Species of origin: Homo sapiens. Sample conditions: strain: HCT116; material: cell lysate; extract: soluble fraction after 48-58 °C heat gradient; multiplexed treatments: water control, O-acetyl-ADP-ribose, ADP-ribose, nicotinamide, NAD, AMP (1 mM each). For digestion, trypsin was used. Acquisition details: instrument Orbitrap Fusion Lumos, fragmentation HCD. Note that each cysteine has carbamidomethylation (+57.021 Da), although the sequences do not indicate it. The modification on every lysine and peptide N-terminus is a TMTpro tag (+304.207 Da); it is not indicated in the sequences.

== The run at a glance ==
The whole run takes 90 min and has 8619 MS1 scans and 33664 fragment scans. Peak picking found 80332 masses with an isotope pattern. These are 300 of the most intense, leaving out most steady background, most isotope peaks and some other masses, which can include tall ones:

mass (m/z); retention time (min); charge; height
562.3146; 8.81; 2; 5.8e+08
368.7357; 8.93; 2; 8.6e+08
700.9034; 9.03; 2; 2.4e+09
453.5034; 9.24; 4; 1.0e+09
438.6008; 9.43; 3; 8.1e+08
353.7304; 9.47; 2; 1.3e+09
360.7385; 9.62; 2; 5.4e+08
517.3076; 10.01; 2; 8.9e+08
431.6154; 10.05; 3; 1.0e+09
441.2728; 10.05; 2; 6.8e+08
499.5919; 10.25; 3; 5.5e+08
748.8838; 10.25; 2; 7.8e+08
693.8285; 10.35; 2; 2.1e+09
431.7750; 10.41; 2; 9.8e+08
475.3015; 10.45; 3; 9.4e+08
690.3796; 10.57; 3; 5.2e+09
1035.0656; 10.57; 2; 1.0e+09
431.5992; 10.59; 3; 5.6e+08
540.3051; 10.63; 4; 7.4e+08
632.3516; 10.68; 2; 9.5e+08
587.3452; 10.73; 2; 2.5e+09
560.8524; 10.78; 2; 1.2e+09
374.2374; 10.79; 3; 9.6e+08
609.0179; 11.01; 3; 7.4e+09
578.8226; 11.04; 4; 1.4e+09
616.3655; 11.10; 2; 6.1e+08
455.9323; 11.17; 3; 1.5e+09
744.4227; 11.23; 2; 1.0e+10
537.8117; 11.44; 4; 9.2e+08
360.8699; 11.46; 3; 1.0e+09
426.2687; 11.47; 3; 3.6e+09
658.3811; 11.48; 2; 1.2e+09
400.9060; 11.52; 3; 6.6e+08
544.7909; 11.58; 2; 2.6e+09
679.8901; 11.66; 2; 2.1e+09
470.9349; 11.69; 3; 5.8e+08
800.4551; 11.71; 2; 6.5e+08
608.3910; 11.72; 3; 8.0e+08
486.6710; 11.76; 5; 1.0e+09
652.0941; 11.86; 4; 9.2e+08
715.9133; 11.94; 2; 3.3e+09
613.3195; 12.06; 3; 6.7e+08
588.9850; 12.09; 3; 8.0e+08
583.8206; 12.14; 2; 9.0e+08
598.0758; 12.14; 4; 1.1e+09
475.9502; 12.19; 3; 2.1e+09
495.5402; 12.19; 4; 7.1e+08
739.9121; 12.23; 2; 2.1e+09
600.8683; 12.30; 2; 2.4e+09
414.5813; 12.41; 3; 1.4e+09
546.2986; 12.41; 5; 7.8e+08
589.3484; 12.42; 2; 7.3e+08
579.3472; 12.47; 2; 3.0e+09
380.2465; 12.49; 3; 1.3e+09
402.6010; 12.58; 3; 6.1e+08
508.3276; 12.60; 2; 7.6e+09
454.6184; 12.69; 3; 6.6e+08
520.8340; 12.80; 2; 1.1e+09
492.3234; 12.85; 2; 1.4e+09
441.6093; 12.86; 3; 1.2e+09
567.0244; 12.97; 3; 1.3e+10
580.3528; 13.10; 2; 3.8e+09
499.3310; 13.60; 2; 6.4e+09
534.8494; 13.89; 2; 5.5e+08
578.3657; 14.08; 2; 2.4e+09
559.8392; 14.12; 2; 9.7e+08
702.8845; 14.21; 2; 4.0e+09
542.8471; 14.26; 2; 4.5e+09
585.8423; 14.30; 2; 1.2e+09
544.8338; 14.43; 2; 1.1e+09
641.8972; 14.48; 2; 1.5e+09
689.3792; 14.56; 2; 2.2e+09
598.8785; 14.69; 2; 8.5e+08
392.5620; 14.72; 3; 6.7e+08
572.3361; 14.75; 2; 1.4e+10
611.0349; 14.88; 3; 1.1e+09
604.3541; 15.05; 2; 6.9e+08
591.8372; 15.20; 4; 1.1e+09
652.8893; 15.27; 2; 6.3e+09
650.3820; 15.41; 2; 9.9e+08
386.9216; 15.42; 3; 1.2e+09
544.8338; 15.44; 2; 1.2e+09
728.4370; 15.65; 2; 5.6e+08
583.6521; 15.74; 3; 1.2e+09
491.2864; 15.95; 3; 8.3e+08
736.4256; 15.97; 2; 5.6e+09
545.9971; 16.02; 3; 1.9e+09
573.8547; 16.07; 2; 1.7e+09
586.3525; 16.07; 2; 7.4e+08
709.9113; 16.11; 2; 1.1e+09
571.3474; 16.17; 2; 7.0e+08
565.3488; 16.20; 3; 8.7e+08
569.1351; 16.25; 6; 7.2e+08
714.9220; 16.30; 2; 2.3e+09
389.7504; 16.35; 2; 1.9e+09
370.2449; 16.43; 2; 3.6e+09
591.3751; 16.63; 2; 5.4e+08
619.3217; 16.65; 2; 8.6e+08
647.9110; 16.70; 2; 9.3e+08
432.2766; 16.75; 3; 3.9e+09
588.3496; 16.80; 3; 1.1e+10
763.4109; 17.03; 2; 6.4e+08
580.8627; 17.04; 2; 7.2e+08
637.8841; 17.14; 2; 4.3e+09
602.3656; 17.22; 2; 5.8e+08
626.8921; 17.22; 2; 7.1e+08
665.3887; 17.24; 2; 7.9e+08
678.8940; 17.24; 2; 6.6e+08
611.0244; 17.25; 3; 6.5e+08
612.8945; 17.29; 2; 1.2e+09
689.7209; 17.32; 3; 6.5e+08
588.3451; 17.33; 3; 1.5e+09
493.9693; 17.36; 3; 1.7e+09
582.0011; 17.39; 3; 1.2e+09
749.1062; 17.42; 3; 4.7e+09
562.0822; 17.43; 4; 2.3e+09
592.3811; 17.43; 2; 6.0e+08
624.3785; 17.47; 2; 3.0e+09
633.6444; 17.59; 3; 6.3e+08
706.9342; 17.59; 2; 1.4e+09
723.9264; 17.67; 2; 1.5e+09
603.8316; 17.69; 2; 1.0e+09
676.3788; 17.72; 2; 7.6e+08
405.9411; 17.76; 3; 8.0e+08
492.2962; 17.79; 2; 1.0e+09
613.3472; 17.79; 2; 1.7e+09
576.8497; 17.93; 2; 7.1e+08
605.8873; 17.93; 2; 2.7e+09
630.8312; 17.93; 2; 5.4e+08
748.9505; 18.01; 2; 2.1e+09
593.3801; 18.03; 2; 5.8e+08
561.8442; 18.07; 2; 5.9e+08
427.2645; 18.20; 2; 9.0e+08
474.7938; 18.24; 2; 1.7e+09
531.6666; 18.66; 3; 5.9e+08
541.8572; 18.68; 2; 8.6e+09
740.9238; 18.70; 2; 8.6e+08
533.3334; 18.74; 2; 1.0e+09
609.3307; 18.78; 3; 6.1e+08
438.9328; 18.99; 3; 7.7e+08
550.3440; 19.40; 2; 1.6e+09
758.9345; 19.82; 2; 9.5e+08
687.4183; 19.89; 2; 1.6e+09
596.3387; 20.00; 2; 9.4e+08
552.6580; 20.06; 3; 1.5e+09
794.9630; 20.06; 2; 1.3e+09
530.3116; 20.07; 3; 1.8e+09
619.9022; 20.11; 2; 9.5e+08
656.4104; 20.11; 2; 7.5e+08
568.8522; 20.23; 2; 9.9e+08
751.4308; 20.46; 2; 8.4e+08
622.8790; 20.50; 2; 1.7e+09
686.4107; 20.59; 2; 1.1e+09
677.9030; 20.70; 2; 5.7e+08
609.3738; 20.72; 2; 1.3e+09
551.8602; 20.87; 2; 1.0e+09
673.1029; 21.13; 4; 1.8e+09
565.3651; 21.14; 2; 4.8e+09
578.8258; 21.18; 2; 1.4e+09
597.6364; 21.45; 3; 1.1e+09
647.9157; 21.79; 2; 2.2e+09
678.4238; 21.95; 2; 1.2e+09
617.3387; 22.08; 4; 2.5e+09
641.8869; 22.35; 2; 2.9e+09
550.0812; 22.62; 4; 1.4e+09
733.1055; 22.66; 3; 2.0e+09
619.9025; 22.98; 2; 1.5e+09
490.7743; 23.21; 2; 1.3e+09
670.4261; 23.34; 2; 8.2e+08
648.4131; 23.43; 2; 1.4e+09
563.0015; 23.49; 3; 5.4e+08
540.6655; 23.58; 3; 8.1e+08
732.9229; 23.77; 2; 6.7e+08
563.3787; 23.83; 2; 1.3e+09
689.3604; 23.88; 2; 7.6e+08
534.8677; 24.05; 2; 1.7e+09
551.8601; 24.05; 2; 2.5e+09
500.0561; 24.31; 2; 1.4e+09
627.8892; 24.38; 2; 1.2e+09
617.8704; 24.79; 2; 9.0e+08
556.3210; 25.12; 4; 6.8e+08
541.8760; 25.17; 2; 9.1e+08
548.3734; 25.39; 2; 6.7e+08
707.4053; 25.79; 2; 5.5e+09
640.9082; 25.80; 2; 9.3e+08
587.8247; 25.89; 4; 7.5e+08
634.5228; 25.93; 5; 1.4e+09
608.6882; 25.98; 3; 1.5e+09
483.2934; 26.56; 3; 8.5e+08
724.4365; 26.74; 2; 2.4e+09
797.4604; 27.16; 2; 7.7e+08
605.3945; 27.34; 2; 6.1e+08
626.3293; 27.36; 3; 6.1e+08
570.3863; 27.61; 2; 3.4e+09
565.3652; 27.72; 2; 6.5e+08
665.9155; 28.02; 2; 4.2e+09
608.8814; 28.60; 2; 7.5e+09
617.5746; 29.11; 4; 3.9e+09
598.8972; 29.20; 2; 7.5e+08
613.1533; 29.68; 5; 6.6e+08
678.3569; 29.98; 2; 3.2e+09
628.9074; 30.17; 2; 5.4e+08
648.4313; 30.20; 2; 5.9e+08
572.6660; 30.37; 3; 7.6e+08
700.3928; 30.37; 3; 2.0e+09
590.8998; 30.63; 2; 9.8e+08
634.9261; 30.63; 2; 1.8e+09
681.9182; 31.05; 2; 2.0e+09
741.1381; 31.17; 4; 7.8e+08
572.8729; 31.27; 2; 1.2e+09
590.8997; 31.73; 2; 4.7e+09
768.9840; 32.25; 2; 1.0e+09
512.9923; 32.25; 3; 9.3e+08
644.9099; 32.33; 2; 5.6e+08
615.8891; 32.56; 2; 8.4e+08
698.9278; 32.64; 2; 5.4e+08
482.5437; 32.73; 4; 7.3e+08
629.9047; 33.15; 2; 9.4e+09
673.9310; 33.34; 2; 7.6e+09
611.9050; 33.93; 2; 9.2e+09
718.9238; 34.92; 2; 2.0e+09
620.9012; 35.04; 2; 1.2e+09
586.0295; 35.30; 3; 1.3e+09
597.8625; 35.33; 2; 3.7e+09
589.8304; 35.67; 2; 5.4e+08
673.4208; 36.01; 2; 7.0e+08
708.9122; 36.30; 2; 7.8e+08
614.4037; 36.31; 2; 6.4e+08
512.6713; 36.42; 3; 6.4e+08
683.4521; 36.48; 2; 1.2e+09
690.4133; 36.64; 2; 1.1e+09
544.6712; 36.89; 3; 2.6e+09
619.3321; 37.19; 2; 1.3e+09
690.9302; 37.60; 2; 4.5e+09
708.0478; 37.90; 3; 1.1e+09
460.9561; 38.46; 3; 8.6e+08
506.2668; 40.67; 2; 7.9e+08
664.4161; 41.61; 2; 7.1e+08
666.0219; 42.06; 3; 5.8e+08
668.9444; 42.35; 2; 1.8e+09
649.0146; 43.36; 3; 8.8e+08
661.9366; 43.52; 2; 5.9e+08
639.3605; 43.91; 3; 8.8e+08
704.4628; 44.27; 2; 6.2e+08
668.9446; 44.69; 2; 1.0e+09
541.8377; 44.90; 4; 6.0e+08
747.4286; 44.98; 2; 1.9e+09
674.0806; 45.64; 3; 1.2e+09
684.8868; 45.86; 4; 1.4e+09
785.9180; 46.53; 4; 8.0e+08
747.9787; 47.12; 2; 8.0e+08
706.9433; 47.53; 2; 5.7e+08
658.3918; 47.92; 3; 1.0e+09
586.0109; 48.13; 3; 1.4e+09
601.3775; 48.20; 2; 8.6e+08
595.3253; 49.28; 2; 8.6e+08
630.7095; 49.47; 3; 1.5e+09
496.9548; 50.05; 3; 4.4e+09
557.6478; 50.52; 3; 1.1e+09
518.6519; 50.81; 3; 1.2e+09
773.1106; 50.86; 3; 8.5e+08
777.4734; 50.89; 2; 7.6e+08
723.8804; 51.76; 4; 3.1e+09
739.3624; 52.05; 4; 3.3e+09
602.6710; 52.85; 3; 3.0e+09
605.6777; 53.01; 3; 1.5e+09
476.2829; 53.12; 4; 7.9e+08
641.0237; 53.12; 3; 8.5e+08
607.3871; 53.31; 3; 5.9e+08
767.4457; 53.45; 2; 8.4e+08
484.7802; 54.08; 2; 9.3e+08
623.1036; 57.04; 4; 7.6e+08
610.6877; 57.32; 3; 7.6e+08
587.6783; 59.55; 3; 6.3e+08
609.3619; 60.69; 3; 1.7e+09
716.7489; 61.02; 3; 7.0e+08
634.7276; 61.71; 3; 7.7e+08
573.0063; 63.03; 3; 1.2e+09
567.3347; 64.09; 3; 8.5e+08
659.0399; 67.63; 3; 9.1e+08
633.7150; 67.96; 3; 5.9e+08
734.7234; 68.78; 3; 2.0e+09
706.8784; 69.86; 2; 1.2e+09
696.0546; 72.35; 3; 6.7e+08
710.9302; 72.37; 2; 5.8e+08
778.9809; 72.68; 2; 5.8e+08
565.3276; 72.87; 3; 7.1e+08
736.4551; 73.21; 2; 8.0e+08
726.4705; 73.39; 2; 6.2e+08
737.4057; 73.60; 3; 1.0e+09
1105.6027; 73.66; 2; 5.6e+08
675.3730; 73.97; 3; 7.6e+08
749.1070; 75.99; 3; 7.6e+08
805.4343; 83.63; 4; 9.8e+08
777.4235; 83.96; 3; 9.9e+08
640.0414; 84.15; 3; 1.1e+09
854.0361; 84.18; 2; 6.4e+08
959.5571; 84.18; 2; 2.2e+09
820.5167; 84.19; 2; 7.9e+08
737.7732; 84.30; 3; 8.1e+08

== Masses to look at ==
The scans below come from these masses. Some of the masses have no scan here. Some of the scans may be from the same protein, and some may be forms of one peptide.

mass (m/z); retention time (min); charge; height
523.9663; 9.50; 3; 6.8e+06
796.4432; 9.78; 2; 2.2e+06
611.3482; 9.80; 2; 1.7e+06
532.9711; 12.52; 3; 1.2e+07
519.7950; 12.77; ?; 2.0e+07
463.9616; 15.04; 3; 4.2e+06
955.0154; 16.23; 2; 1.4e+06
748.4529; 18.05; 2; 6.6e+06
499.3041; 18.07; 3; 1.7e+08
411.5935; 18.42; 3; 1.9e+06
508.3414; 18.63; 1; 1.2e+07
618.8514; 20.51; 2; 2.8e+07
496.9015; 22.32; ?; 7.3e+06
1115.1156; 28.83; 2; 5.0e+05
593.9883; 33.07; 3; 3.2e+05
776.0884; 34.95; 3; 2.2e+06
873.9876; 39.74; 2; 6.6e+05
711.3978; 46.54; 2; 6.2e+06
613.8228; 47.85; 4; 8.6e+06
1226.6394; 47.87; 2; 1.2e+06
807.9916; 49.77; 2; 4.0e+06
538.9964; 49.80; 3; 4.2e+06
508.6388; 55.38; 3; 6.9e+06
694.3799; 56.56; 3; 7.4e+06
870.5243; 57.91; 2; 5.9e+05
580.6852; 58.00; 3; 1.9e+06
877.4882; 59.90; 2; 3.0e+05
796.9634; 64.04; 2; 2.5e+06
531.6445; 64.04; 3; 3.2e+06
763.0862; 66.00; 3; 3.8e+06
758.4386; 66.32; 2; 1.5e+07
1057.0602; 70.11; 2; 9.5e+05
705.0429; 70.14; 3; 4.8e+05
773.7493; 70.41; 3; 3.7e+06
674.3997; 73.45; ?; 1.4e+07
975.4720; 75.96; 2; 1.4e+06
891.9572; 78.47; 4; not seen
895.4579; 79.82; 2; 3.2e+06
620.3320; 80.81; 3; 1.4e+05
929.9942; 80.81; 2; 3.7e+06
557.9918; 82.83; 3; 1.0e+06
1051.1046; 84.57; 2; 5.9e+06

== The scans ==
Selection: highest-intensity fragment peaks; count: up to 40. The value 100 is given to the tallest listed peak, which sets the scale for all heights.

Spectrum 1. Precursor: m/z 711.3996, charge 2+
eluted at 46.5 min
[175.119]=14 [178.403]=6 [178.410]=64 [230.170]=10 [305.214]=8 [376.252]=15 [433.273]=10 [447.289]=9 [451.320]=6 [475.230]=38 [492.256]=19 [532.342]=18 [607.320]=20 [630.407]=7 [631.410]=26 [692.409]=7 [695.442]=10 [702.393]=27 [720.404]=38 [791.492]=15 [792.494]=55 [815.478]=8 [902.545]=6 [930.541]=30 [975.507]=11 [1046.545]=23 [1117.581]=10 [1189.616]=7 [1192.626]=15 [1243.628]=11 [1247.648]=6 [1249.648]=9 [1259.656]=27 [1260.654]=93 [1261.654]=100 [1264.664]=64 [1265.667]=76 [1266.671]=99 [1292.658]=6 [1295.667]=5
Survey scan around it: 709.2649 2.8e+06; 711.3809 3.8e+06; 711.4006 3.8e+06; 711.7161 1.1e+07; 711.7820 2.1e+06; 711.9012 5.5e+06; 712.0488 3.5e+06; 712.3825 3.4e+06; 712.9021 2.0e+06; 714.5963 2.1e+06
Matches:
  AACLPLPGYR, 99%
Interpreted peaks:
b4	720.40
y4-NH3	475.23
b6	930.54
y6	702.39
y9	1046.55
b3	607.32
y4	492.26
b1	376.25
y1	175.12
y8	975.51
b2	447.29
y7	815.48
tag ion	305.21
a4	692.41
a6	902.55

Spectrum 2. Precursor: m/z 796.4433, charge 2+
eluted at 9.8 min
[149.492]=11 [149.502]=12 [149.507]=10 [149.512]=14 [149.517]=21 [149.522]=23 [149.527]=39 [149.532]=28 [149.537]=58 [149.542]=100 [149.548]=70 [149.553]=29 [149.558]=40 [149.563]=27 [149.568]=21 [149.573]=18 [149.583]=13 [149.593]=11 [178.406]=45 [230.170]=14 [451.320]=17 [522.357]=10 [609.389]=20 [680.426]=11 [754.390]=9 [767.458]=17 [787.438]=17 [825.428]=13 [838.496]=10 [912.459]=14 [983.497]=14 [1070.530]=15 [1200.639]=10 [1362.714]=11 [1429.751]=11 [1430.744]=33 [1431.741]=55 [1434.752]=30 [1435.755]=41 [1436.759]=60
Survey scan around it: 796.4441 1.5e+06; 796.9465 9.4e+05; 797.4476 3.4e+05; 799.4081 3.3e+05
Matches:
  SSSSTASASAK, 99%
Interpreted peaks:
y3	609.39
p-H2O++	787.44
y1	451.32
y5	767.46
b9	1070.53
b8	983.50
b7	912.46
b6	825.43
y4	680.43
y6	838.50
y10	1200.64
y2	522.36
b5	754.39

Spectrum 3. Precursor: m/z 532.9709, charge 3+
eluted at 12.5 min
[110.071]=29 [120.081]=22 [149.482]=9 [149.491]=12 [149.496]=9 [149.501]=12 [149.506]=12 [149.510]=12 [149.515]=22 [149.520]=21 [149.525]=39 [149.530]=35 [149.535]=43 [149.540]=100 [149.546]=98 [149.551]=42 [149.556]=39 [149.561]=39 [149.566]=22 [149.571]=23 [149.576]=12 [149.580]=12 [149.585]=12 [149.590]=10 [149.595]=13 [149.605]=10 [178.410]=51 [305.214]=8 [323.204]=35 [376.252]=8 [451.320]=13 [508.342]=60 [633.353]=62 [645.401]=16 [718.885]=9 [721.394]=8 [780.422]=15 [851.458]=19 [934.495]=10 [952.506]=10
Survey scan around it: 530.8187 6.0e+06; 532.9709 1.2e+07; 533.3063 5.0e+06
Matches:
  AAADFATHGK, 99%
Interpreted peaks:
b4	633.35
y2	508.34
y3++	323.20
imm H	110.07
imm F	120.08
b6	851.46
y3	645.40
b5	780.42
y1	451.32
b7	952.51
b7-H2O	934.50
tag ion	305.21
b1	376.25

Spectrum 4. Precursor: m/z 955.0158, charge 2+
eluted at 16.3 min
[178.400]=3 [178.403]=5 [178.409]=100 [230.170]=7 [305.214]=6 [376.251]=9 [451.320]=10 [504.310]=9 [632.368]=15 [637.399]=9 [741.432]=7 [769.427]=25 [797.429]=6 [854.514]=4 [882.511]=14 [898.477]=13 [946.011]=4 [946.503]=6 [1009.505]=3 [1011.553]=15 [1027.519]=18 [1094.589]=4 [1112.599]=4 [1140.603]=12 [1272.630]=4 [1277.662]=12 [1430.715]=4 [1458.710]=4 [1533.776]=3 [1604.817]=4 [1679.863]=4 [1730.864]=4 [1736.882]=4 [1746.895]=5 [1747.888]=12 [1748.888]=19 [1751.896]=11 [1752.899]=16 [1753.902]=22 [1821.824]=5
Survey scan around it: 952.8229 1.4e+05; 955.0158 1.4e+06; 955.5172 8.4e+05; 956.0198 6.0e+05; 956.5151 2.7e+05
Matches:
  AQQHIETCWK, 99%
Interpreted peaks:
b4	769.43
y5	1027.52
b6	1011.55
b3	632.37
b5	882.51
y4	898.48
y7	1277.66
y6	1140.60
y1	451.32
y2	637.40
b1	376.25
b2	504.31
a4	741.43
y3	797.43
tag ion	305.21
p-NH3++	946.50
b8	1272.63
a5	854.51
b7	1112.60
a9	1430.72
b9	1458.71
b7-H2O	1094.59
p-H2O++	946.01
y9	1533.78
y5-H2O	1009.51

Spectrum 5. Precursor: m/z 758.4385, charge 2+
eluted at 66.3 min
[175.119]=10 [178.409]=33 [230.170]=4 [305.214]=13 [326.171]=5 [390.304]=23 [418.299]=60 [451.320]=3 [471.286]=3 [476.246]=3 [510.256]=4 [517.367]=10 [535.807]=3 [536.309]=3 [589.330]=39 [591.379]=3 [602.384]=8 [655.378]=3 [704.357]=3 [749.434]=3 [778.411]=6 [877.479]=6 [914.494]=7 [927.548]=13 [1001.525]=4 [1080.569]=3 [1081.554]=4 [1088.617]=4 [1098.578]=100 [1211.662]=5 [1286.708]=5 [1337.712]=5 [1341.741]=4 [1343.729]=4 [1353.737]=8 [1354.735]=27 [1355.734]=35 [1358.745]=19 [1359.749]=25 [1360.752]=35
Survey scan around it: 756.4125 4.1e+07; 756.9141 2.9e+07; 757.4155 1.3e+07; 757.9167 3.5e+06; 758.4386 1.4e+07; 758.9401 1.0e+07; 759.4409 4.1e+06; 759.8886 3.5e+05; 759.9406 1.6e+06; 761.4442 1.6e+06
Matches:
  LPSPLDITAER, 99%
Interpreted peaks:
y10	1098.58
b1	418.30
y5	589.33
a1	390.30
b6	927.55
tag ion	305.21
y1	175.12
b3	602.38
y8	914.49
internal PLD	326.17
y10-NH3	1081.55
y9	1001.53
internal PSPLD	510.26
y10-H2O	1080.57
y4	476.25
p-H2O++	749.43
y6	704.36

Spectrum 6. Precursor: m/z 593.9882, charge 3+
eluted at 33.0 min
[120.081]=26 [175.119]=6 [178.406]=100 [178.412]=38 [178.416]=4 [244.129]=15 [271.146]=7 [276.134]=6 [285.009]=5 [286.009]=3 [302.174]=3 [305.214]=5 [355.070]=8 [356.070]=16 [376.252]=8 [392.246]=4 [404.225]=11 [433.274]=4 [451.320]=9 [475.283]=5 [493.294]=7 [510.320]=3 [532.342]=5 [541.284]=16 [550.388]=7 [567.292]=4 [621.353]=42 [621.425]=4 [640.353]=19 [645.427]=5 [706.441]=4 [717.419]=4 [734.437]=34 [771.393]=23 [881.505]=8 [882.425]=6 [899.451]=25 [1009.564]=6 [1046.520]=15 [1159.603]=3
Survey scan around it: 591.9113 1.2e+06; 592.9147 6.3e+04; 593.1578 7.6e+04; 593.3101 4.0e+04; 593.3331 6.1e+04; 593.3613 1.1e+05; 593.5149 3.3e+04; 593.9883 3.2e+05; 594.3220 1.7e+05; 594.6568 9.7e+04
Matches:
  STQLFQMVHTQR, 99%
Interpreted peaks:
b3	621.35
b4	734.44
imm F	120.08
y7	899.45
y6	771.39
y5	640.35
y4	541.28
y8	1046.52
y3	404.23
b5	881.51
b2	493.29
y4++	271.15
y1	175.12
y7-NH3	882.43
b6	1009.56
internal FQ	276.13
tag ion	305.21
b2-H2O	475.28
a4	706.44
b1	392.25
y9	1159.60

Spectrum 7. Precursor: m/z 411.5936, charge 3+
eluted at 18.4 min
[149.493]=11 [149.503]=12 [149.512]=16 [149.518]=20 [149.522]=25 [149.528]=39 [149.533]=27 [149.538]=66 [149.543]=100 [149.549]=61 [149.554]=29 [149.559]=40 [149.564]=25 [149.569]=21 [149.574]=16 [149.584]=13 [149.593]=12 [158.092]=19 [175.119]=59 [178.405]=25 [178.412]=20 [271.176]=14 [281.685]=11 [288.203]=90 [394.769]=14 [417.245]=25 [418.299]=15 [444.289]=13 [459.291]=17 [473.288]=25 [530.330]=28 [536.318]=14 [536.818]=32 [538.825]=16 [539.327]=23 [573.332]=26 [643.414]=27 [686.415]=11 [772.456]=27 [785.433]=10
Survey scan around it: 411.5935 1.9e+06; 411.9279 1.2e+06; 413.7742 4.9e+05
Matches:
  RELLELR, 50%
  RELIELR, 50%
The I/L forms fit the peaks equally well.
Interpreted peaks, taking the likeliest candidate:
y2	288.20
y1	175.12
y4	530.33
y5	643.41
y6	772.46
b2-NH3	573.33
b5++	473.29
y3	417.25
y1-NH3	158.09
y2-NH3	271.18
b3-NH3	686.42

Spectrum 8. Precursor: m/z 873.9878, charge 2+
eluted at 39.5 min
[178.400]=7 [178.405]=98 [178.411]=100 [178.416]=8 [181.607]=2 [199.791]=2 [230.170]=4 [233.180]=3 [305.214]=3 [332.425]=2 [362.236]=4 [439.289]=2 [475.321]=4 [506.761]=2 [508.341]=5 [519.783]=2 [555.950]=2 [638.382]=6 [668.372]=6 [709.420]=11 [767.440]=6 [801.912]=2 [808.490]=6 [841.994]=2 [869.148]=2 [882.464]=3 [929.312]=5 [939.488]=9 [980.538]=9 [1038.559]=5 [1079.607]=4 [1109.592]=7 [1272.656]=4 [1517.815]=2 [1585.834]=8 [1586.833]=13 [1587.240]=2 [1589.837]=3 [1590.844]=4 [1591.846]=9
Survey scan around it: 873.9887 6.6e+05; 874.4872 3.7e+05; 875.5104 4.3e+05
Matches:
  GIYAVGDVCGK, 99%
Interpreted peaks:
b4	709.42
y6	939.49
b7	980.54
y8	1109.59
y4	767.44
y3	668.37
b3	638.38
b5	808.49
y7	1038.56
y2	508.34
y9	1272.66
b1	362.24
b2	475.32
b8	1079.61
tag ion	305.21
y5	882.46
y7++	519.78

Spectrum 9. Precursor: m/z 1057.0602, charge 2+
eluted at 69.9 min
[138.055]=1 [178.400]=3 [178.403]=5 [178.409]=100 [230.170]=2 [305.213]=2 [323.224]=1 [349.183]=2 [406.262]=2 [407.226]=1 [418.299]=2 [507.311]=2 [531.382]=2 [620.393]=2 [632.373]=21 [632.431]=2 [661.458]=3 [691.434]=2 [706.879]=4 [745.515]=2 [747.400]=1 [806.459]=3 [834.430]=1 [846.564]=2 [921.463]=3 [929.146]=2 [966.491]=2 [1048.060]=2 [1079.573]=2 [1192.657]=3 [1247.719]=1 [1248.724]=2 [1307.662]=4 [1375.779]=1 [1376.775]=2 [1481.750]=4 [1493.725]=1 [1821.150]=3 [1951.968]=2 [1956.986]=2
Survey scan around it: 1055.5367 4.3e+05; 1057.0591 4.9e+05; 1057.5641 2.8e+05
Matches:
  TTLADCLISSN[Deamidated]GIISSR, 99%
Interpreted peaks:
y6	632.37
y12	1307.66
b11	1481.75
b5	806.46
y9	921.46
b8	1192.66
b3	620.39
b7	1079.57
p-H2O++	1048.06
b1	406.26
tag ion	305.21
b4	691.43
b2	507.31
y3	349.18
b6	966.49
y14	1493.73
y7	747.40
y8	834.43

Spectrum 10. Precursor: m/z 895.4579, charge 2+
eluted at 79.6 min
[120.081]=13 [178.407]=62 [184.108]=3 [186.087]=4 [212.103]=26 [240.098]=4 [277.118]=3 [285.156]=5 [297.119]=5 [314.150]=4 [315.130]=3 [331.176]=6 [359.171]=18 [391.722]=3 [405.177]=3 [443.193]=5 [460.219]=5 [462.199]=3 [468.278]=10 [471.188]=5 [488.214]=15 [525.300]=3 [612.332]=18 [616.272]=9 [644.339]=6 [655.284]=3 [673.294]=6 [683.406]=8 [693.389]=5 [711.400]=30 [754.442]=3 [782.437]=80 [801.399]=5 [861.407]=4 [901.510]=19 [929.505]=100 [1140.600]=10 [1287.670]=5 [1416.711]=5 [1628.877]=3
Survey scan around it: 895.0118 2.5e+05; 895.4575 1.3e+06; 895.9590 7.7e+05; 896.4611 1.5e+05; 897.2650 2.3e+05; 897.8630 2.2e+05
Matches:
  YGSVAFPNFEQGVA, 99%
Interpreted peaks:
b6	929.51
b5	782.44
b4	711.40
internal PN	212.10
a6	901.51
b3	612.33
internal FPN	359.17
internal PNFE	488.21
imm F	120.08
b8	1140.60
b1	468.28
internal PNFEQ	616.27
a4	683.41
internal PNFEQG	673.29
b4-H2O	693.39
internal QGV	285.16
internal EQG-H2O	297.12
b9	1287.67
b10	1416.71
internal QG	186.09
y8	861.41
b2	525.30
internal PN-CO	184.11
internal FEQG	462.20
internal FEQ	405.18
a5	754.44
internal EQG	315.13
internal FE	277.12

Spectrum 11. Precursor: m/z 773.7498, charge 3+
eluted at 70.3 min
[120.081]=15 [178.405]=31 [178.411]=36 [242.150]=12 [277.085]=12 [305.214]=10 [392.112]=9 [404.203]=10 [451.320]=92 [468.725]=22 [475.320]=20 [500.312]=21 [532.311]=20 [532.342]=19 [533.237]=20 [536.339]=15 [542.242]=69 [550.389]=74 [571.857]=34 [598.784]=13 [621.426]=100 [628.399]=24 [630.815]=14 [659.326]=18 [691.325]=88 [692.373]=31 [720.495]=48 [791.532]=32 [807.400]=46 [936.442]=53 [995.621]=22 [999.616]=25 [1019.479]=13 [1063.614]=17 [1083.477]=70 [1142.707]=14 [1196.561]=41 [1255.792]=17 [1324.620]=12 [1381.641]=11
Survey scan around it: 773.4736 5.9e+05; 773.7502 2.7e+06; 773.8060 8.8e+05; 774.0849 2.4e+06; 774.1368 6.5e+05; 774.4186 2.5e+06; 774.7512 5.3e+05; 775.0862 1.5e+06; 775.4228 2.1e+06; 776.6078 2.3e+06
Matches:
  GLGCDEM[Oxidation]LQGFAVAVK, 99%
Interpreted peaks:
y3	621.43
y1	451.32
y2	550.39
b7	1083.48
b6	936.44
y4	720.50
b5	807.40
b8	1196.56
y5	791.53
b4	692.37
y7	995.62
b2	475.32
b3	532.34
imm F	120.08
b7-CH4SO	1019.48
internal LQ	242.15
internal EM[Oxidation]	277.09
b9	1324.62
b10	1381.64
tag ion	305.21
internal DEM[Oxidation]	392.11

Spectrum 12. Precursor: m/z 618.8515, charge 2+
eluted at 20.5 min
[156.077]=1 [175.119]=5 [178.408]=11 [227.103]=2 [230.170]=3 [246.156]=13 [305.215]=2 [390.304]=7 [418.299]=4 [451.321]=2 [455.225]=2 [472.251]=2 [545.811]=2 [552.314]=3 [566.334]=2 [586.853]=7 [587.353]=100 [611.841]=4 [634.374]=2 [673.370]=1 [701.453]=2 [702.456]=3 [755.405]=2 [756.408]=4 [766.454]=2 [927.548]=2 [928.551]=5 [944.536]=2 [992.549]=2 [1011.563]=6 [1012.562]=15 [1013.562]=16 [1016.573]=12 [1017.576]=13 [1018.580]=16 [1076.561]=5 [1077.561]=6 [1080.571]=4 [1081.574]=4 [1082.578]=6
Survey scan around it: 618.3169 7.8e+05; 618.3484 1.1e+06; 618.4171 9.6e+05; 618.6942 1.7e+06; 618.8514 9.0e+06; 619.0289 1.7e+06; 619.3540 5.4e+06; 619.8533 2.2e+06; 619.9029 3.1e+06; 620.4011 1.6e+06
Matches:
  IM[Oxidation]LSPEAR, 90%
Interpreted peaks:
y2	246.16
p-CH4SO++	586.85
a1	390.30
y1	175.12
b1	418.30
tag ion	305.22
y4-NH3	455.23
y7-CH4SO	755.41
b4-CH4SO	701.45
b6-CH4SO	927.55
y4	472.25

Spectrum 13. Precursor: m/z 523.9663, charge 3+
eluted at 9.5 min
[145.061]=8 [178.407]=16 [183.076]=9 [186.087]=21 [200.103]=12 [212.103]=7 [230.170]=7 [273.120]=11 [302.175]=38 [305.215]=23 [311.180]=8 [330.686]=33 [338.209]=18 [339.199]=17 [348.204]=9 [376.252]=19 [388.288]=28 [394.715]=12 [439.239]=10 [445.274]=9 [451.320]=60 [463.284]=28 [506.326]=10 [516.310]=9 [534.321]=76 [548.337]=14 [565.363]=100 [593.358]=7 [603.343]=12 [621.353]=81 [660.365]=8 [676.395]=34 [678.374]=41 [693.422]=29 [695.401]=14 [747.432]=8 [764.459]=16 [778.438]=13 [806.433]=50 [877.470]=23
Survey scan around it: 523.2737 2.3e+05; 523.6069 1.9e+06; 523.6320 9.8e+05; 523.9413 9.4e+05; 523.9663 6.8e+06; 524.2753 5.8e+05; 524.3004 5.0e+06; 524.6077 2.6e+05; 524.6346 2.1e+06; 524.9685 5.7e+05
Matches:
  ASASGQAQNK, 99%
Interpreted peaks:
y2	565.36
b4	621.35
b3	534.32
y1	451.32
b6	806.43
b5	678.37
y3-NH3	676.40
y3	693.42
b2	463.28
tag ion	305.22
b7	877.47
internal GQ	186.09
b1	376.25
y4	764.46
y2-NH3	548.34
a6	778.44
internal QA	200.10
b4-H2O	603.34
internal SGQ	273.12
a3	506.33
b2-H2O	445.27
b3-H2O	516.31
internal SG	145.06
y4-NH3	747.43
b5-H2O	660.37
a4	593.36

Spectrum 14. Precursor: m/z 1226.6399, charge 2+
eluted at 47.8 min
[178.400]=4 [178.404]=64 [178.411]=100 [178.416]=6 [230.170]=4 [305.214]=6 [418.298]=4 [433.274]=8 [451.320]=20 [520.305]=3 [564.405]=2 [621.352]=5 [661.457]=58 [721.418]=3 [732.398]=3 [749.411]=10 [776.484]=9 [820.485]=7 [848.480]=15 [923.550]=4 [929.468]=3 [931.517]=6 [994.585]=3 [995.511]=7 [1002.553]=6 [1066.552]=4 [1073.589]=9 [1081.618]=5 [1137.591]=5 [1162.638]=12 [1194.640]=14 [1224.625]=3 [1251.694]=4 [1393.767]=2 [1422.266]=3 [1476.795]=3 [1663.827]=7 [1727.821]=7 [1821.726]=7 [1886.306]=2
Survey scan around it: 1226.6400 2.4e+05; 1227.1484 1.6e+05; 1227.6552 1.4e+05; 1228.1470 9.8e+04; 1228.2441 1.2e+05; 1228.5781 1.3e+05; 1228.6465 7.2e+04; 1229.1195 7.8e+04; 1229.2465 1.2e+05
Matches:
  QSTQVM[Oxidation]AASM[Oxidation]SAFDPLK, 99%
Interpreted peaks:
y3	661.46
y1	451.32
b5	848.48
p-CH4SO++	1194.64
b4	749.41
y4	776.48
b8-CH4SO	1073.59
b1	433.27
b14-CH4SO	1727.82
a5	820.49
b6	995.51
tag ion	305.21
b7-CH4SO	1002.55
b6-CH4SO	931.52
y7	1081.62
b3	621.35
b8	1137.59
y9-CH4SO	1251.69
b7	1066.55
y5	923.55
b2	520.31
a4	721.42
b9	1224.63
y6	994.59
y11-CH4SO	1393.77
y2	564.41

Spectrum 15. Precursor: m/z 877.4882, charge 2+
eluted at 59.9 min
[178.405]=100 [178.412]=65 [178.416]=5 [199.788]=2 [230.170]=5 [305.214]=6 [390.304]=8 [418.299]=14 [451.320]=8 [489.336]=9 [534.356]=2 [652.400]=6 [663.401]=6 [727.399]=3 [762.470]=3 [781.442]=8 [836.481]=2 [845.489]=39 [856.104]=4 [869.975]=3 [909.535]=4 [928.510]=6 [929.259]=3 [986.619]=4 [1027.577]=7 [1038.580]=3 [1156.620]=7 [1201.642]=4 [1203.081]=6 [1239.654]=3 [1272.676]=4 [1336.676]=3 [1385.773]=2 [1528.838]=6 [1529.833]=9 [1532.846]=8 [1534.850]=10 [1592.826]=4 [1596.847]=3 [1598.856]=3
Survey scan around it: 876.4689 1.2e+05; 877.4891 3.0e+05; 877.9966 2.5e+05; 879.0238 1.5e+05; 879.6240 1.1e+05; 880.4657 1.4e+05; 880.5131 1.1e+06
Matches:
  IAYEFVEM[Oxidation]K, 99%
Interpreted peaks:
p-CH4SO++	845.49
b1	418.30
b2	489.34
b4	781.44
a1	390.30
y1	451.32
b7	1156.62
b6	1027.58
y3-CH4SO	663.40
tag ion	305.21
b5	928.51
b3	652.40
y5-CH4SO	909.54
y7-CH4SO	1201.64
y8-CH4SO	1272.68
y3	727.40
y6-CH4SO	1038.58
y4-CH4SO	762.47
y8	1336.68
b8-CH4SO	1239.65
y2-CH4SO	534.36

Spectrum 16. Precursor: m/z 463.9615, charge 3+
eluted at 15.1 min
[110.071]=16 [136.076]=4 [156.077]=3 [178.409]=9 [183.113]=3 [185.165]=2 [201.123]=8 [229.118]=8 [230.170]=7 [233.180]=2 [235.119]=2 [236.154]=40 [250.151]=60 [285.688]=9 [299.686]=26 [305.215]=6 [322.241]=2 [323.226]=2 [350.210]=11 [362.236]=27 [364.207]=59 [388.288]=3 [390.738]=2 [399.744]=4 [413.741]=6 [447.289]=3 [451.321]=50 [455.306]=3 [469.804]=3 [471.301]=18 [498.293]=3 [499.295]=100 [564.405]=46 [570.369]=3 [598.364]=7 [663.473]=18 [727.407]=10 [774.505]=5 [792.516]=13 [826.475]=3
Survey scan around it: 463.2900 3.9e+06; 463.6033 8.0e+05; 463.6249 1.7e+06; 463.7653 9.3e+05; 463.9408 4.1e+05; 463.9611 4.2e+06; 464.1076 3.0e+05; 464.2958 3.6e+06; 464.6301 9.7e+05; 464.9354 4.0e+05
Matches:
  GHVEVLK, 99%
Interpreted peaks:
b2	499.30
b2++	250.15
b4++	364.21
y1	451.32
y2	564.41
b1	362.24
b3++	299.69
a2	471.30
y3	663.47
imm H	110.07
y4	792.52
b4	727.41
internal VE	229.12
internal VE-CO	201.12
b3	598.36
tag ion	305.22
b5++	413.74
y4-H2O	774.51
a3	570.37
b5	826.48

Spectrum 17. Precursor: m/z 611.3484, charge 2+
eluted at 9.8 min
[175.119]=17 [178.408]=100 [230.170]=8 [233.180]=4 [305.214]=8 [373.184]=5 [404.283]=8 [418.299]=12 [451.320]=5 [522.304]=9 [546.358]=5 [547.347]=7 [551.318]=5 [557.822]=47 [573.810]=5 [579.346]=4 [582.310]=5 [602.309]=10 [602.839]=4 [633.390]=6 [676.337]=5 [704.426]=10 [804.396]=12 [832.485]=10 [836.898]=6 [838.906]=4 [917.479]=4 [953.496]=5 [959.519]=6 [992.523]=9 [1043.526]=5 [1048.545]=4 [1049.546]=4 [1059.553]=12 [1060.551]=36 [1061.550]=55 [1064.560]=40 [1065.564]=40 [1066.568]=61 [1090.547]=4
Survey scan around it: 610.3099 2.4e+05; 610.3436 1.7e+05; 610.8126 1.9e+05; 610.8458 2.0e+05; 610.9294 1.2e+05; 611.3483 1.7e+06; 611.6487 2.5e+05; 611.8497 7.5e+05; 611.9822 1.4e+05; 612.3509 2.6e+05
Matches:
  IQSAQSQR, 90%
Interpreted peaks:
y1	175.12
b1	418.30
y7	804.40
b4	704.43
b5	832.49
tag ion	305.21
b3	633.39
y6	676.34
b2	546.36
y3-NH3	373.18
p-NH3++	602.84

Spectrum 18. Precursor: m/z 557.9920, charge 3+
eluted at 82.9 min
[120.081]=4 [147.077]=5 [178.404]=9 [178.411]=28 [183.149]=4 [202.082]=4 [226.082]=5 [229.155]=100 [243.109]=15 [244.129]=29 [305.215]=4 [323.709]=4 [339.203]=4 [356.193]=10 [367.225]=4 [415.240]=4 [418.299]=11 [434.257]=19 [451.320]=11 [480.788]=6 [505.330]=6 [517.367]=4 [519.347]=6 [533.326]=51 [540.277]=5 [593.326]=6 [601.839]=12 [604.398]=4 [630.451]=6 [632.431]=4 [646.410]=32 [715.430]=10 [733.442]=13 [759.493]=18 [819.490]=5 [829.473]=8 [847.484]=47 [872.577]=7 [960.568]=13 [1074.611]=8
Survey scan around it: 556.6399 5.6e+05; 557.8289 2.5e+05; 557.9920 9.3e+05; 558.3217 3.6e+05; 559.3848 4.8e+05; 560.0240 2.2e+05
Matches:
  EVLSNINQLQPL, 99%
Interpreted peaks:
y2	229.16
b2	533.33
b5	847.48
b3	646.41
b1	434.26
internal NQ	243.11
b6	960.57
b4	733.44
internal INQ	356.19
b4-H2O	715.43
b5-H2O	829.47
b7	1074.61
a2	505.33
a5	819.49
internal SN	202.08
y3-H2O	339.20
tag ion	305.22

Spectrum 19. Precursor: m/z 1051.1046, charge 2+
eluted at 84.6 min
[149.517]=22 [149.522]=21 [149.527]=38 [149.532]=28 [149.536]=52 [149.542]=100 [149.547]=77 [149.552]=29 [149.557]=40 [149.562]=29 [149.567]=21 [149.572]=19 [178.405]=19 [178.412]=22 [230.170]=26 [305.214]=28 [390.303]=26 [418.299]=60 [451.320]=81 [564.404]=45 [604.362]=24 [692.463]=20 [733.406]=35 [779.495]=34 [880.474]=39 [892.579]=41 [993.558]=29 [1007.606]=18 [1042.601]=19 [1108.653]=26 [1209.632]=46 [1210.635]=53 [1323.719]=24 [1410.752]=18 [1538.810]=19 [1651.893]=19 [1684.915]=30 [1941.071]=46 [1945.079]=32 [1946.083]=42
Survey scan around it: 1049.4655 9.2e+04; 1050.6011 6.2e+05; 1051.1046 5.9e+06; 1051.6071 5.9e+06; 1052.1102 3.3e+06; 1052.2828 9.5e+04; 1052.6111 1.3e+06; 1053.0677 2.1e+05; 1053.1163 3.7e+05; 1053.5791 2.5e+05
Matches:
  IGEEFLTDLSQLK, 99%
Interpreted peaks:
y1	451.32
b1	418.30
b8 isotope	1210.64
b8	1209.63
y2	564.40
y5	892.58
b5	880.47
b4	733.41
y4	779.50
b6	993.56
tag ion	305.21
y7	1108.65
a1	390.30
b3	604.36
y3	692.46
p-NH3++	1042.60
y6	1007.61

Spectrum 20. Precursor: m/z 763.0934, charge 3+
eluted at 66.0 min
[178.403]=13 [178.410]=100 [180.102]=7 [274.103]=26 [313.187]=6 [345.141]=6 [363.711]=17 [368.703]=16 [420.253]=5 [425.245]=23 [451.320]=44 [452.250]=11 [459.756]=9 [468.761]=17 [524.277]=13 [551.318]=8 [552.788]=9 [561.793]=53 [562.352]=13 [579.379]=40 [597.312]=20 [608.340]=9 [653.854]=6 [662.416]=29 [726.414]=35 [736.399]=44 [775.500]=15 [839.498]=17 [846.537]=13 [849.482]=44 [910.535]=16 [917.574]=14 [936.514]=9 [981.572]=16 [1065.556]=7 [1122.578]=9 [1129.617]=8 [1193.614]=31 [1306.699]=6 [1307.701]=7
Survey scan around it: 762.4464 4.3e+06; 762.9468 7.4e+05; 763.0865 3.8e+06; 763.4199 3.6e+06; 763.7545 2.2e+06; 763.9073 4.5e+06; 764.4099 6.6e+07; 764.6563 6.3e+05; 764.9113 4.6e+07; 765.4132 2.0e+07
Matches:
  M[Oxidation]VGQLSEGAIAAIM[Oxidation]QK, 99%
Interpreted peaks:
b4	736.40
b5	849.48
y1	451.32
y2	579.38
y3	726.41
b9	1193.61
y3-CH4SO	662.42
internal SEG	274.10
y4	839.50
y3++	363.71
y5	910.54
y6	981.57
y4-CH4SO	775.50
y6-CH4SO	917.57
y5-CH4SO	846.54
y2-NH3	562.35
b1	452.25
b3	608.34
b6	936.51
b8	1122.58
b2	551.32
b9-CH4SO	1129.62
b10 isotope	1307.70
b7	1065.56
b10	1306.70
internal SEGA	345.14
internal GAIA	313.19
y4++	420.25

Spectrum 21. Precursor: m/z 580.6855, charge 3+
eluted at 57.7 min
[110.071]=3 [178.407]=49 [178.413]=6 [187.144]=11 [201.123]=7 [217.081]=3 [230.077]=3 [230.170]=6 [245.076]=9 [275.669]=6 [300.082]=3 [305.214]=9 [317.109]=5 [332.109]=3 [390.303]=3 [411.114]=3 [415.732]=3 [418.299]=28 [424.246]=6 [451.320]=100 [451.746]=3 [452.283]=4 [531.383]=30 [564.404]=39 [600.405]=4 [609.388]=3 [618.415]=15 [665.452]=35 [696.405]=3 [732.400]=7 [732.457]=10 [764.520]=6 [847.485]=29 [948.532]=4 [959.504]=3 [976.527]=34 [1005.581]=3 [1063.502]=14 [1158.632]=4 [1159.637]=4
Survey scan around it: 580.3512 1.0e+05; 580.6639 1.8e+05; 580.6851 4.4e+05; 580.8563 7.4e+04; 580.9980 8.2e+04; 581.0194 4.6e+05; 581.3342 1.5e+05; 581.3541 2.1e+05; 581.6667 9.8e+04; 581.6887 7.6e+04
Matches:
  LLSNDEVTIK, 99%
Interpreted peaks:
y1	451.32
y2	564.40
y3	665.45
b6	976.53
b2	531.38
b5	847.49
b1	418.30
b3	618.42
b4	732.46
tag ion	305.21
internal DE	245.08
internal LS	201.12
y4	764.52
internal SND	317.11
b3-H2O	600.41
b8-H2O isotope	1159.64
a6	948.53
b8-H2O	1158.63
internal ND	230.08
internal DE-CO	217.08
a1	390.30
b6-NH3	959.50

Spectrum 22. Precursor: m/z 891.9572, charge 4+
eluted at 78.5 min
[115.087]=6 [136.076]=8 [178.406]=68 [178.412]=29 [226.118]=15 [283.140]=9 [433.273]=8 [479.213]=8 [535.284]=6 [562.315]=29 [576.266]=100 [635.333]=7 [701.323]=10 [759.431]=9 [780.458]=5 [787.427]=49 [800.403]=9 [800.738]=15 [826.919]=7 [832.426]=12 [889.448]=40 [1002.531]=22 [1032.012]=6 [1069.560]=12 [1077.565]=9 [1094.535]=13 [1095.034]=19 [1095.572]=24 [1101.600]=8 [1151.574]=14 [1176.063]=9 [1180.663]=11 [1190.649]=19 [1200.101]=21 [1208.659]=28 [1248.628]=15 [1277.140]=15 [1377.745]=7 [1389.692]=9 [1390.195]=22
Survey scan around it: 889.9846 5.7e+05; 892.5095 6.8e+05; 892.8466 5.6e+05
Matches:
  QEPQPQGPPPAAGAVASYDYLVIGGGSGGLASAR and a sodium ion in place of a proton (+21.982 Da), position not fixed by the fragments, 40%
Interpreted peaks:
b4	787.43
y11	889.45
b2	562.32
y12	1002.53
y30++ isotope	1390.20
y26++	1200.10
y24-NH3++ isotope	1095.03
y27++	1248.63
y28++	1277.14
y25++	1151.57
y24-NH3++	1094.54
b7	1069.56
y10	832.43
a4	759.43
y30++	1389.69
internal PQG	283.14
b1	433.27
imm Y	136.08
y13	1101.60
y15	1377.75
y22++	1032.01

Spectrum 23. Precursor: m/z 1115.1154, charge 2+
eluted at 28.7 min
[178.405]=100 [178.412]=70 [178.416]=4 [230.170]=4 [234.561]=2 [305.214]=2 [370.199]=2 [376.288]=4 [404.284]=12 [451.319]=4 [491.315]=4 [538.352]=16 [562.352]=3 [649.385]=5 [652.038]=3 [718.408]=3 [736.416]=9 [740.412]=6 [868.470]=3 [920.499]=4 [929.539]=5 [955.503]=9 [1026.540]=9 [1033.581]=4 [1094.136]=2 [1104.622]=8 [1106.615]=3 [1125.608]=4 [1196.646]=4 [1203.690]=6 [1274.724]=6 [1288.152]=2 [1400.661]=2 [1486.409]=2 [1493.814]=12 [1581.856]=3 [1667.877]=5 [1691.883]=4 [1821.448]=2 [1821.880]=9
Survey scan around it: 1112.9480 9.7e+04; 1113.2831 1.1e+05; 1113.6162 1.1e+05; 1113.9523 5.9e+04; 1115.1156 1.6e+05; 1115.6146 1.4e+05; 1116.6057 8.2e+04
Matches:
  VSASSPSLAVASQSDSK, 99%
Interpreted peaks:
y2	538.35
y12	1493.81
b1	404.28
y6	955.50
y7	1026.54
b5	736.42
b9	1104.62
b10	1203.69
b11	1274.72
y4	740.41
y14	1667.88
b4	649.39
y8	1125.61
b8	1033.58
y1	451.32
y9	1196.65
b15	1691.88
b2	491.32
a1	376.29
b7	920.50
b3	562.35
y5	868.47
b5-H2O	718.41
tag ion	305.21

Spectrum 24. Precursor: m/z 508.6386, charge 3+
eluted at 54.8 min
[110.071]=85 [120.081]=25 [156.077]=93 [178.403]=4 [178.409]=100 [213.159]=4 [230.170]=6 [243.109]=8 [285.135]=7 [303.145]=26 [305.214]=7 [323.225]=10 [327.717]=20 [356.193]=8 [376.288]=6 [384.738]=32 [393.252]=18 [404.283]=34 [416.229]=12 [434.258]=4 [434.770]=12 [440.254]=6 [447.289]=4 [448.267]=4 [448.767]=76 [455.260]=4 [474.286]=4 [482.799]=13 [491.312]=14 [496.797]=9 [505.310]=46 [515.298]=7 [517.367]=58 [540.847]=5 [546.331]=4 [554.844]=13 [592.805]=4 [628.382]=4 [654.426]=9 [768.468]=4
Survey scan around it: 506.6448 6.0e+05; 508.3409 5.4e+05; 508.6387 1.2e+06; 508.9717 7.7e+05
Matches:
  VLHNQLVLFH, 99%
Interpreted peaks:
y1	156.08
imm H	110.07
b5++	448.77
b2	517.37
b6++	505.31
b1	404.28
b4++	384.74
y2	303.15
imm F	120.08
b3++	327.72
b7++	554.84
y3	416.23
b3	654.43
b6-NH3++	496.80
internal NQL	356.19
internal NQ	243.11
y4	515.30
y2-H2O	285.14
tag ion	305.21
a1	376.29
b5-NH3++	440.25
internal NQLV	455.26
internal LV	213.16
b7-NH3++	546.33
b4	768.47
y5	628.38

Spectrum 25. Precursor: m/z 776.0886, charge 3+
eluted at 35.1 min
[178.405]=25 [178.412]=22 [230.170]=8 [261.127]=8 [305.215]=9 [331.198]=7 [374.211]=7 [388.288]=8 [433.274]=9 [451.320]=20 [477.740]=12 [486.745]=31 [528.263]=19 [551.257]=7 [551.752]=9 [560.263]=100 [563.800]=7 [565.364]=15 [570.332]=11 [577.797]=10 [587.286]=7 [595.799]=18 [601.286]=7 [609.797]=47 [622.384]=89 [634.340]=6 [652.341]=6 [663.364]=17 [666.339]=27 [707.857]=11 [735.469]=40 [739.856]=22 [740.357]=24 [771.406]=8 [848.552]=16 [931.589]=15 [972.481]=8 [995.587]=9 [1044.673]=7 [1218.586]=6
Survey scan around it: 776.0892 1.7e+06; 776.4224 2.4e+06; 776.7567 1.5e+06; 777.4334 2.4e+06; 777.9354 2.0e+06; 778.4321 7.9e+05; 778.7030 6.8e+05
Matches:
  QHSNSNM[Oxidation]VIM[Oxidation]LIGNK, 99%
Interpreted peaks:
b7++	560.26
y3	622.38
b8++	609.80
y4	735.47
b6++	486.75
b9++	666.34
b10++ isotope	740.36
b10++	739.86
y1	451.32
y5	848.55
y2	565.36
y6-CH4SO	931.59
b6-H2O++	477.74
b2	570.33
tag ion	305.22
b1	433.27
b7-NH3++	551.75
y6	995.59
internal IM[Oxidation]	261.13
b4	771.41
b6	972.48
b7-H2O++	551.26
b8-NH3++	601.29
internal IM[Oxidation]L	374.21
y7-CH4SO	1044.67
b8	1218.59

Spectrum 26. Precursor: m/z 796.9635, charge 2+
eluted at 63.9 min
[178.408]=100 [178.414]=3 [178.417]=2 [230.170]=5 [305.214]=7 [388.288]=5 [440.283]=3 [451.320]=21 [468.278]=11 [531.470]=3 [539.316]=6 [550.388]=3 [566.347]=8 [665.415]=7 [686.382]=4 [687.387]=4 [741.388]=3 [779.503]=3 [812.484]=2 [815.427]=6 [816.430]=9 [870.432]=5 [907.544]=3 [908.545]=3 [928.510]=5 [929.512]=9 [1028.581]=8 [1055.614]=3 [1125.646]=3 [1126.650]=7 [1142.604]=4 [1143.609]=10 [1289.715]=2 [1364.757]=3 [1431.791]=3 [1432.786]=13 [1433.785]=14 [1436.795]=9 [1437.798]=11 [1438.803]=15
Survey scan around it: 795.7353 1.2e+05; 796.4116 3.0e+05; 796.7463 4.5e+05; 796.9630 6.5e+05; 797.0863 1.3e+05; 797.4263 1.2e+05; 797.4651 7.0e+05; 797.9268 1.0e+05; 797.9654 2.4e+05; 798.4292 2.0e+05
Matches:
  YAFELVDK, 99%
Interpreted peaks:
y1	451.32
b1	468.28
y2	566.35
tag ion	305.21
y3	665.42
b4	815.43
b2	539.32
b5	928.51
b3	686.38
b7	1142.60
a1	440.28
y5 isotope	908.55
y5	907.54
y7	1125.65

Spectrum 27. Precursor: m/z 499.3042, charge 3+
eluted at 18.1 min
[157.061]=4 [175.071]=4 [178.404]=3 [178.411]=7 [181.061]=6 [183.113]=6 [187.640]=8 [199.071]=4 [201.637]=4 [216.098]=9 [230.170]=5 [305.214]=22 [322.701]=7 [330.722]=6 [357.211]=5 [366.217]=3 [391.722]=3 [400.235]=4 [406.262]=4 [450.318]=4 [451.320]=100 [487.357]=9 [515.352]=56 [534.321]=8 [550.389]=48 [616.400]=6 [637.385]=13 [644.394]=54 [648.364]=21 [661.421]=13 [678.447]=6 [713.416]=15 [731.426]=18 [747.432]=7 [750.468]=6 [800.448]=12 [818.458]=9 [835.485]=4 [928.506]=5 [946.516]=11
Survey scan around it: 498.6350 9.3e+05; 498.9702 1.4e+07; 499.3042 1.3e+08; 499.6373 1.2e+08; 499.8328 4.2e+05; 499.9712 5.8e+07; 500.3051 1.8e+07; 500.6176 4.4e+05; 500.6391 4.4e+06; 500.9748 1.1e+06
Matches:
  PLESSQVK, 99%
Interpreted peaks:
y1	451.32
b2	515.35
b3	644.39
y2	550.39
tag ion	305.21
b4	731.43
b4-H2O	713.42
y3-NH3	661.42
b5-H2O	800.45
b6	946.52
a2	487.36
internal SQ	216.10
b5	818.46
a3	616.40
y3	678.45
b6-H2O	928.51
internal SS	175.07
y5-NH3	835.49
internal SS-H2O	157.06

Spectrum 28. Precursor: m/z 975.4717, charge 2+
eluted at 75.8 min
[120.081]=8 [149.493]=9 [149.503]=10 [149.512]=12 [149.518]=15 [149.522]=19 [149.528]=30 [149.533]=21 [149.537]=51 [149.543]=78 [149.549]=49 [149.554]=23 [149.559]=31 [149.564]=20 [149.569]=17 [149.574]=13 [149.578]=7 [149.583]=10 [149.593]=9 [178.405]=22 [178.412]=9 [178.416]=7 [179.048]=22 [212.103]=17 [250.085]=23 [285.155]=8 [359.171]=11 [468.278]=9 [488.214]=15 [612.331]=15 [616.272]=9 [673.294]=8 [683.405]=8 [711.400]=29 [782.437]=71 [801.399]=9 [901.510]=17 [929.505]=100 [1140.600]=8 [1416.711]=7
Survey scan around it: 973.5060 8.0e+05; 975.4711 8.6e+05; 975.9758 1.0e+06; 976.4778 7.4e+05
Relative to scan 10, this peptide measures about 160.03 Da heavier. Recurring here: that scan's b1, b3, b4, b5, b6, b8 and b10.
Matches:
  YGSVAFPNFEQGVAC, 99%
Interpreted peaks:
b6	929.51
b5	782.44
b4	711.40
y2	250.09
y1	179.05
a6	901.51
b3	612.33
internal PNFE	488.21
internal FPN	359.17
internal PNFEQ	616.27
b1	468.28
a4	683.41
internal PNFEQG	673.29
imm F	120.08
b8	1140.60
internal QGV	285.16
b10	1416.71

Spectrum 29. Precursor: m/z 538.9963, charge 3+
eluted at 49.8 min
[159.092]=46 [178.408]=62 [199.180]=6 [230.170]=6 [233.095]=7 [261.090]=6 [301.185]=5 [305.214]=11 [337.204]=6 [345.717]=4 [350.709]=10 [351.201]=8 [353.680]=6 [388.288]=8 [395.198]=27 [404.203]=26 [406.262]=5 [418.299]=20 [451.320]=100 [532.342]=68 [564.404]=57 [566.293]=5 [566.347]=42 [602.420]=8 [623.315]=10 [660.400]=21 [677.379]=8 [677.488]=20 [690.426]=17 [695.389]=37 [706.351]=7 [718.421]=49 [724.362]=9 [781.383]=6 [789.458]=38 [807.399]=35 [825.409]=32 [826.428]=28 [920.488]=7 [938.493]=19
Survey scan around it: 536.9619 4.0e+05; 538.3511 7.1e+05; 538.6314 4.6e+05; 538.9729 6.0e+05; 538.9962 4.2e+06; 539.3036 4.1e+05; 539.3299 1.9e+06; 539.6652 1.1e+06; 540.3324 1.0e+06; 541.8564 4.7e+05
Matches:
  TCGTTLLLK, 99%
Interpreted peaks:
y1	451.32
y2	564.40
b5-H2O	807.40
b5	825.41
y3	677.49
b6	938.49
tag ion	305.21
b3	623.32
b4	724.36
b6-H2O	920.49
b4-H2O	706.35
b2	566.29
b1	406.26

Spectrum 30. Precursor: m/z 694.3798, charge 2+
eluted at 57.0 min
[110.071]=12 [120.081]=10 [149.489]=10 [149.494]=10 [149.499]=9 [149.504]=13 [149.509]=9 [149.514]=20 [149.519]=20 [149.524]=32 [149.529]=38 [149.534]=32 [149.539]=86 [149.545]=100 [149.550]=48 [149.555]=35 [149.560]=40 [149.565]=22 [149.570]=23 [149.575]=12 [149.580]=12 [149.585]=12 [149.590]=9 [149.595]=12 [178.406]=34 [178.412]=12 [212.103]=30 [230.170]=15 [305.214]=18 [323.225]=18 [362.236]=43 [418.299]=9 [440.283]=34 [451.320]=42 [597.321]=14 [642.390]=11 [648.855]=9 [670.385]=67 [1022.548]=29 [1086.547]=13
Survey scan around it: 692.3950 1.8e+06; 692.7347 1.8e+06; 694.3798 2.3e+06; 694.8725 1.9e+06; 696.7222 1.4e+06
Matches: no peptide assigned

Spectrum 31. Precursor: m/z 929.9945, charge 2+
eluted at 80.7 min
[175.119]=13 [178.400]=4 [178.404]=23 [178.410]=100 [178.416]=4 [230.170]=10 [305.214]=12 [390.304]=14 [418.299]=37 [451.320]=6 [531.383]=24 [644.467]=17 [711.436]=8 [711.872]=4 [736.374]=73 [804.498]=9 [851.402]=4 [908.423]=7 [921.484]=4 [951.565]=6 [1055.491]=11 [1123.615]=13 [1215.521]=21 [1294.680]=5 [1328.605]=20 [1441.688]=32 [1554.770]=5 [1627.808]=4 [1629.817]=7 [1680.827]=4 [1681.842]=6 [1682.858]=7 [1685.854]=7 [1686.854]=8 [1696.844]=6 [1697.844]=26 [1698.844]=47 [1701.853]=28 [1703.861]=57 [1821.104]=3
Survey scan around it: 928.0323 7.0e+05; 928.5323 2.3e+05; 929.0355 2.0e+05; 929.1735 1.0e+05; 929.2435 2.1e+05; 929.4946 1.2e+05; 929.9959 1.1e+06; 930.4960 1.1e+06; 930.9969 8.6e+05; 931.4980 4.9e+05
Matches:
  LLLCFGDGNQYVR, 99%
Interpreted peaks:
y6	736.37
b1	418.30
y12	1441.69
b2	531.38
y10	1215.52
y11	1328.61
b3	644.47
a1	390.30
b7	1123.62
y1	175.12
tag ion	305.21
y9	1055.49
b4	804.50
y8	908.42
b5	951.57
b9	1294.68
p-NH3++	921.48
y7	851.40

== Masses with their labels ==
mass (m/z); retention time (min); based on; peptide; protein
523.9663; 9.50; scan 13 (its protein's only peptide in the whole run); ASASGQAQNK; ARHGEF10L (rests on one peptide)
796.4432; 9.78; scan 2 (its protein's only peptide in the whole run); SSSSTASASAK; HADH (rests on one peptide)
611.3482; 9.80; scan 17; IQSAQSQR; THRAP3
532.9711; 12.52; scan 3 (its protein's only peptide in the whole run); AAADFATHGK; MICAL1 (rests on one peptide)
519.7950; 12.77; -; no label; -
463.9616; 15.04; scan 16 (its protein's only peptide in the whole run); GHVEVLK; RNASEL (rests on one peptide)
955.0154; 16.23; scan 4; AQQHIETCWK; FNBP1
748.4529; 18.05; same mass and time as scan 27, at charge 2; PLESSQVK; TFG
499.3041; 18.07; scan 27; PLESSQVK; TFG
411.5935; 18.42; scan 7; RELLELR (I or L uncertain); TFG (or a close relative)
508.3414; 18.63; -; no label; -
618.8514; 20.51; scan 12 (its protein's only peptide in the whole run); IM[Oxidation]LSPEAR; NADK (rests on one peptide)
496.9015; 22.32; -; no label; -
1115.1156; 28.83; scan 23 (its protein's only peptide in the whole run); VSASSPSLAVASQSDSK; NR3C1 (rests on one peptide)
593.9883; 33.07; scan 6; STQLFQMVHTQR; ARFIP1
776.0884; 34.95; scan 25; QHSNSNM[Oxidation]VIM[Oxidation]LIGNK; RAB2A
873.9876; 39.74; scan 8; GIYAVGDVCGK; GSR
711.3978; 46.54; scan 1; AACLPLPGYR; LCP1
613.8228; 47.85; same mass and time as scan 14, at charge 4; QSTQVM[Oxidation]AASM[Oxidation]SAFDPLK; TFG
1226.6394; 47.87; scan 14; QSTQVM[Oxidation]AASM[Oxidation]SAFDPLK; TFG
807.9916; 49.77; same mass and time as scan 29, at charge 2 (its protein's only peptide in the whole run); TCGTTLLLK; AMD1 (rests on one peptide)
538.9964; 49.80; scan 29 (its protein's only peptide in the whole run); TCGTTLLLK; AMD1 (rests on one peptide)
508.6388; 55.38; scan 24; VLHNQLVLFH; ARFIP1
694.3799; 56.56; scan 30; no label; -
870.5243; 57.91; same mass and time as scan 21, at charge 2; LLSNDEVTIK; TFG
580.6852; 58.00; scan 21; LLSNDEVTIK; TFG
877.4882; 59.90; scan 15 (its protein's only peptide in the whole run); IAYEFVEM[Oxidation]K; ADA (rests on one peptide)
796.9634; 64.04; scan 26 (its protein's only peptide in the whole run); YAFELVDK; ZNF148 (rests on one peptide)
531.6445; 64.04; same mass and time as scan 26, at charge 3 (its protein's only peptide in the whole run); YAFELVDK; ZNF148 (rests on one peptide)
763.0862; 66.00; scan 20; M[Oxidation]VGQLSEGAIAAIM[Oxidation]QK; RPA1
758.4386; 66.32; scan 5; LPSPLDITAER; EFL1
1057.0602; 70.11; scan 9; TTLADCLISSN[Deamidated]GIISSR; EFL1
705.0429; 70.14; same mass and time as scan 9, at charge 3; TTLADCLISSN[Deamidated]GIISSR; EFL1
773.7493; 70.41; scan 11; GLGCDEM[Oxidation]LQGFAVAVK; GSR
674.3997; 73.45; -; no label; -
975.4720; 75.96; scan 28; YGSVAFPNFEQGVAC; AGPS
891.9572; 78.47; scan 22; QEPQPQGPPPAAGAVASYDYLVIGGGSGGLASAR plus a sodium ion in place of a proton (+21.982 Da), site not determined (only a guess); GSR, if the peptide is right
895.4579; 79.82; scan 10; YGSVAFPNFEQGVA; AGPS
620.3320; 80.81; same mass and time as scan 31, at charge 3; LLLCFGDGNQYVR; GCN1
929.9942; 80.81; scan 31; LLLCFGDGNQYVR; GCN1
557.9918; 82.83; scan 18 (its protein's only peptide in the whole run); EVLSNINQLQPL; INPP4B (rests on one peptide)
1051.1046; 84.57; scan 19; IGEEFLTDLSQLK; PYGB

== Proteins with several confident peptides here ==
- Scans 5 and 9: 2 peptides of Elongation factor-like GTPase 1 (EFL1, Q7Z2Z2). These scans cover residues 33-49 and 363-373 of its 1120 residues.
- Scans 6 and 24: 2 peptides of Arfaptin-1 (ARFIP1, P53367). These scans cover residues 183-194 and 325-334 of its 373 residues.
- Scans 7, 14, 21 and 27: 4 peptides of Protein TFG (TFG, Q92734). These scans cover residues 48-57, 96-103, 107-113 and 156-172 of its 400 residues. 1 of the peptides could also come from a close relative.
- Scans 8 and 11: 2 peptides of Glutathione reductase, mitochondrial (GSR, P00390). These scans cover residues 369-379 and 481-496 of its 522 residues. Scan 22 may belong here too.
- Scans 10 and 28: 2 peptides of Alkyldihydroxyacetonephosphate synthase, peroxisomal (AGPS, O00116). These scans cover residues 390-404 of its 658 residues.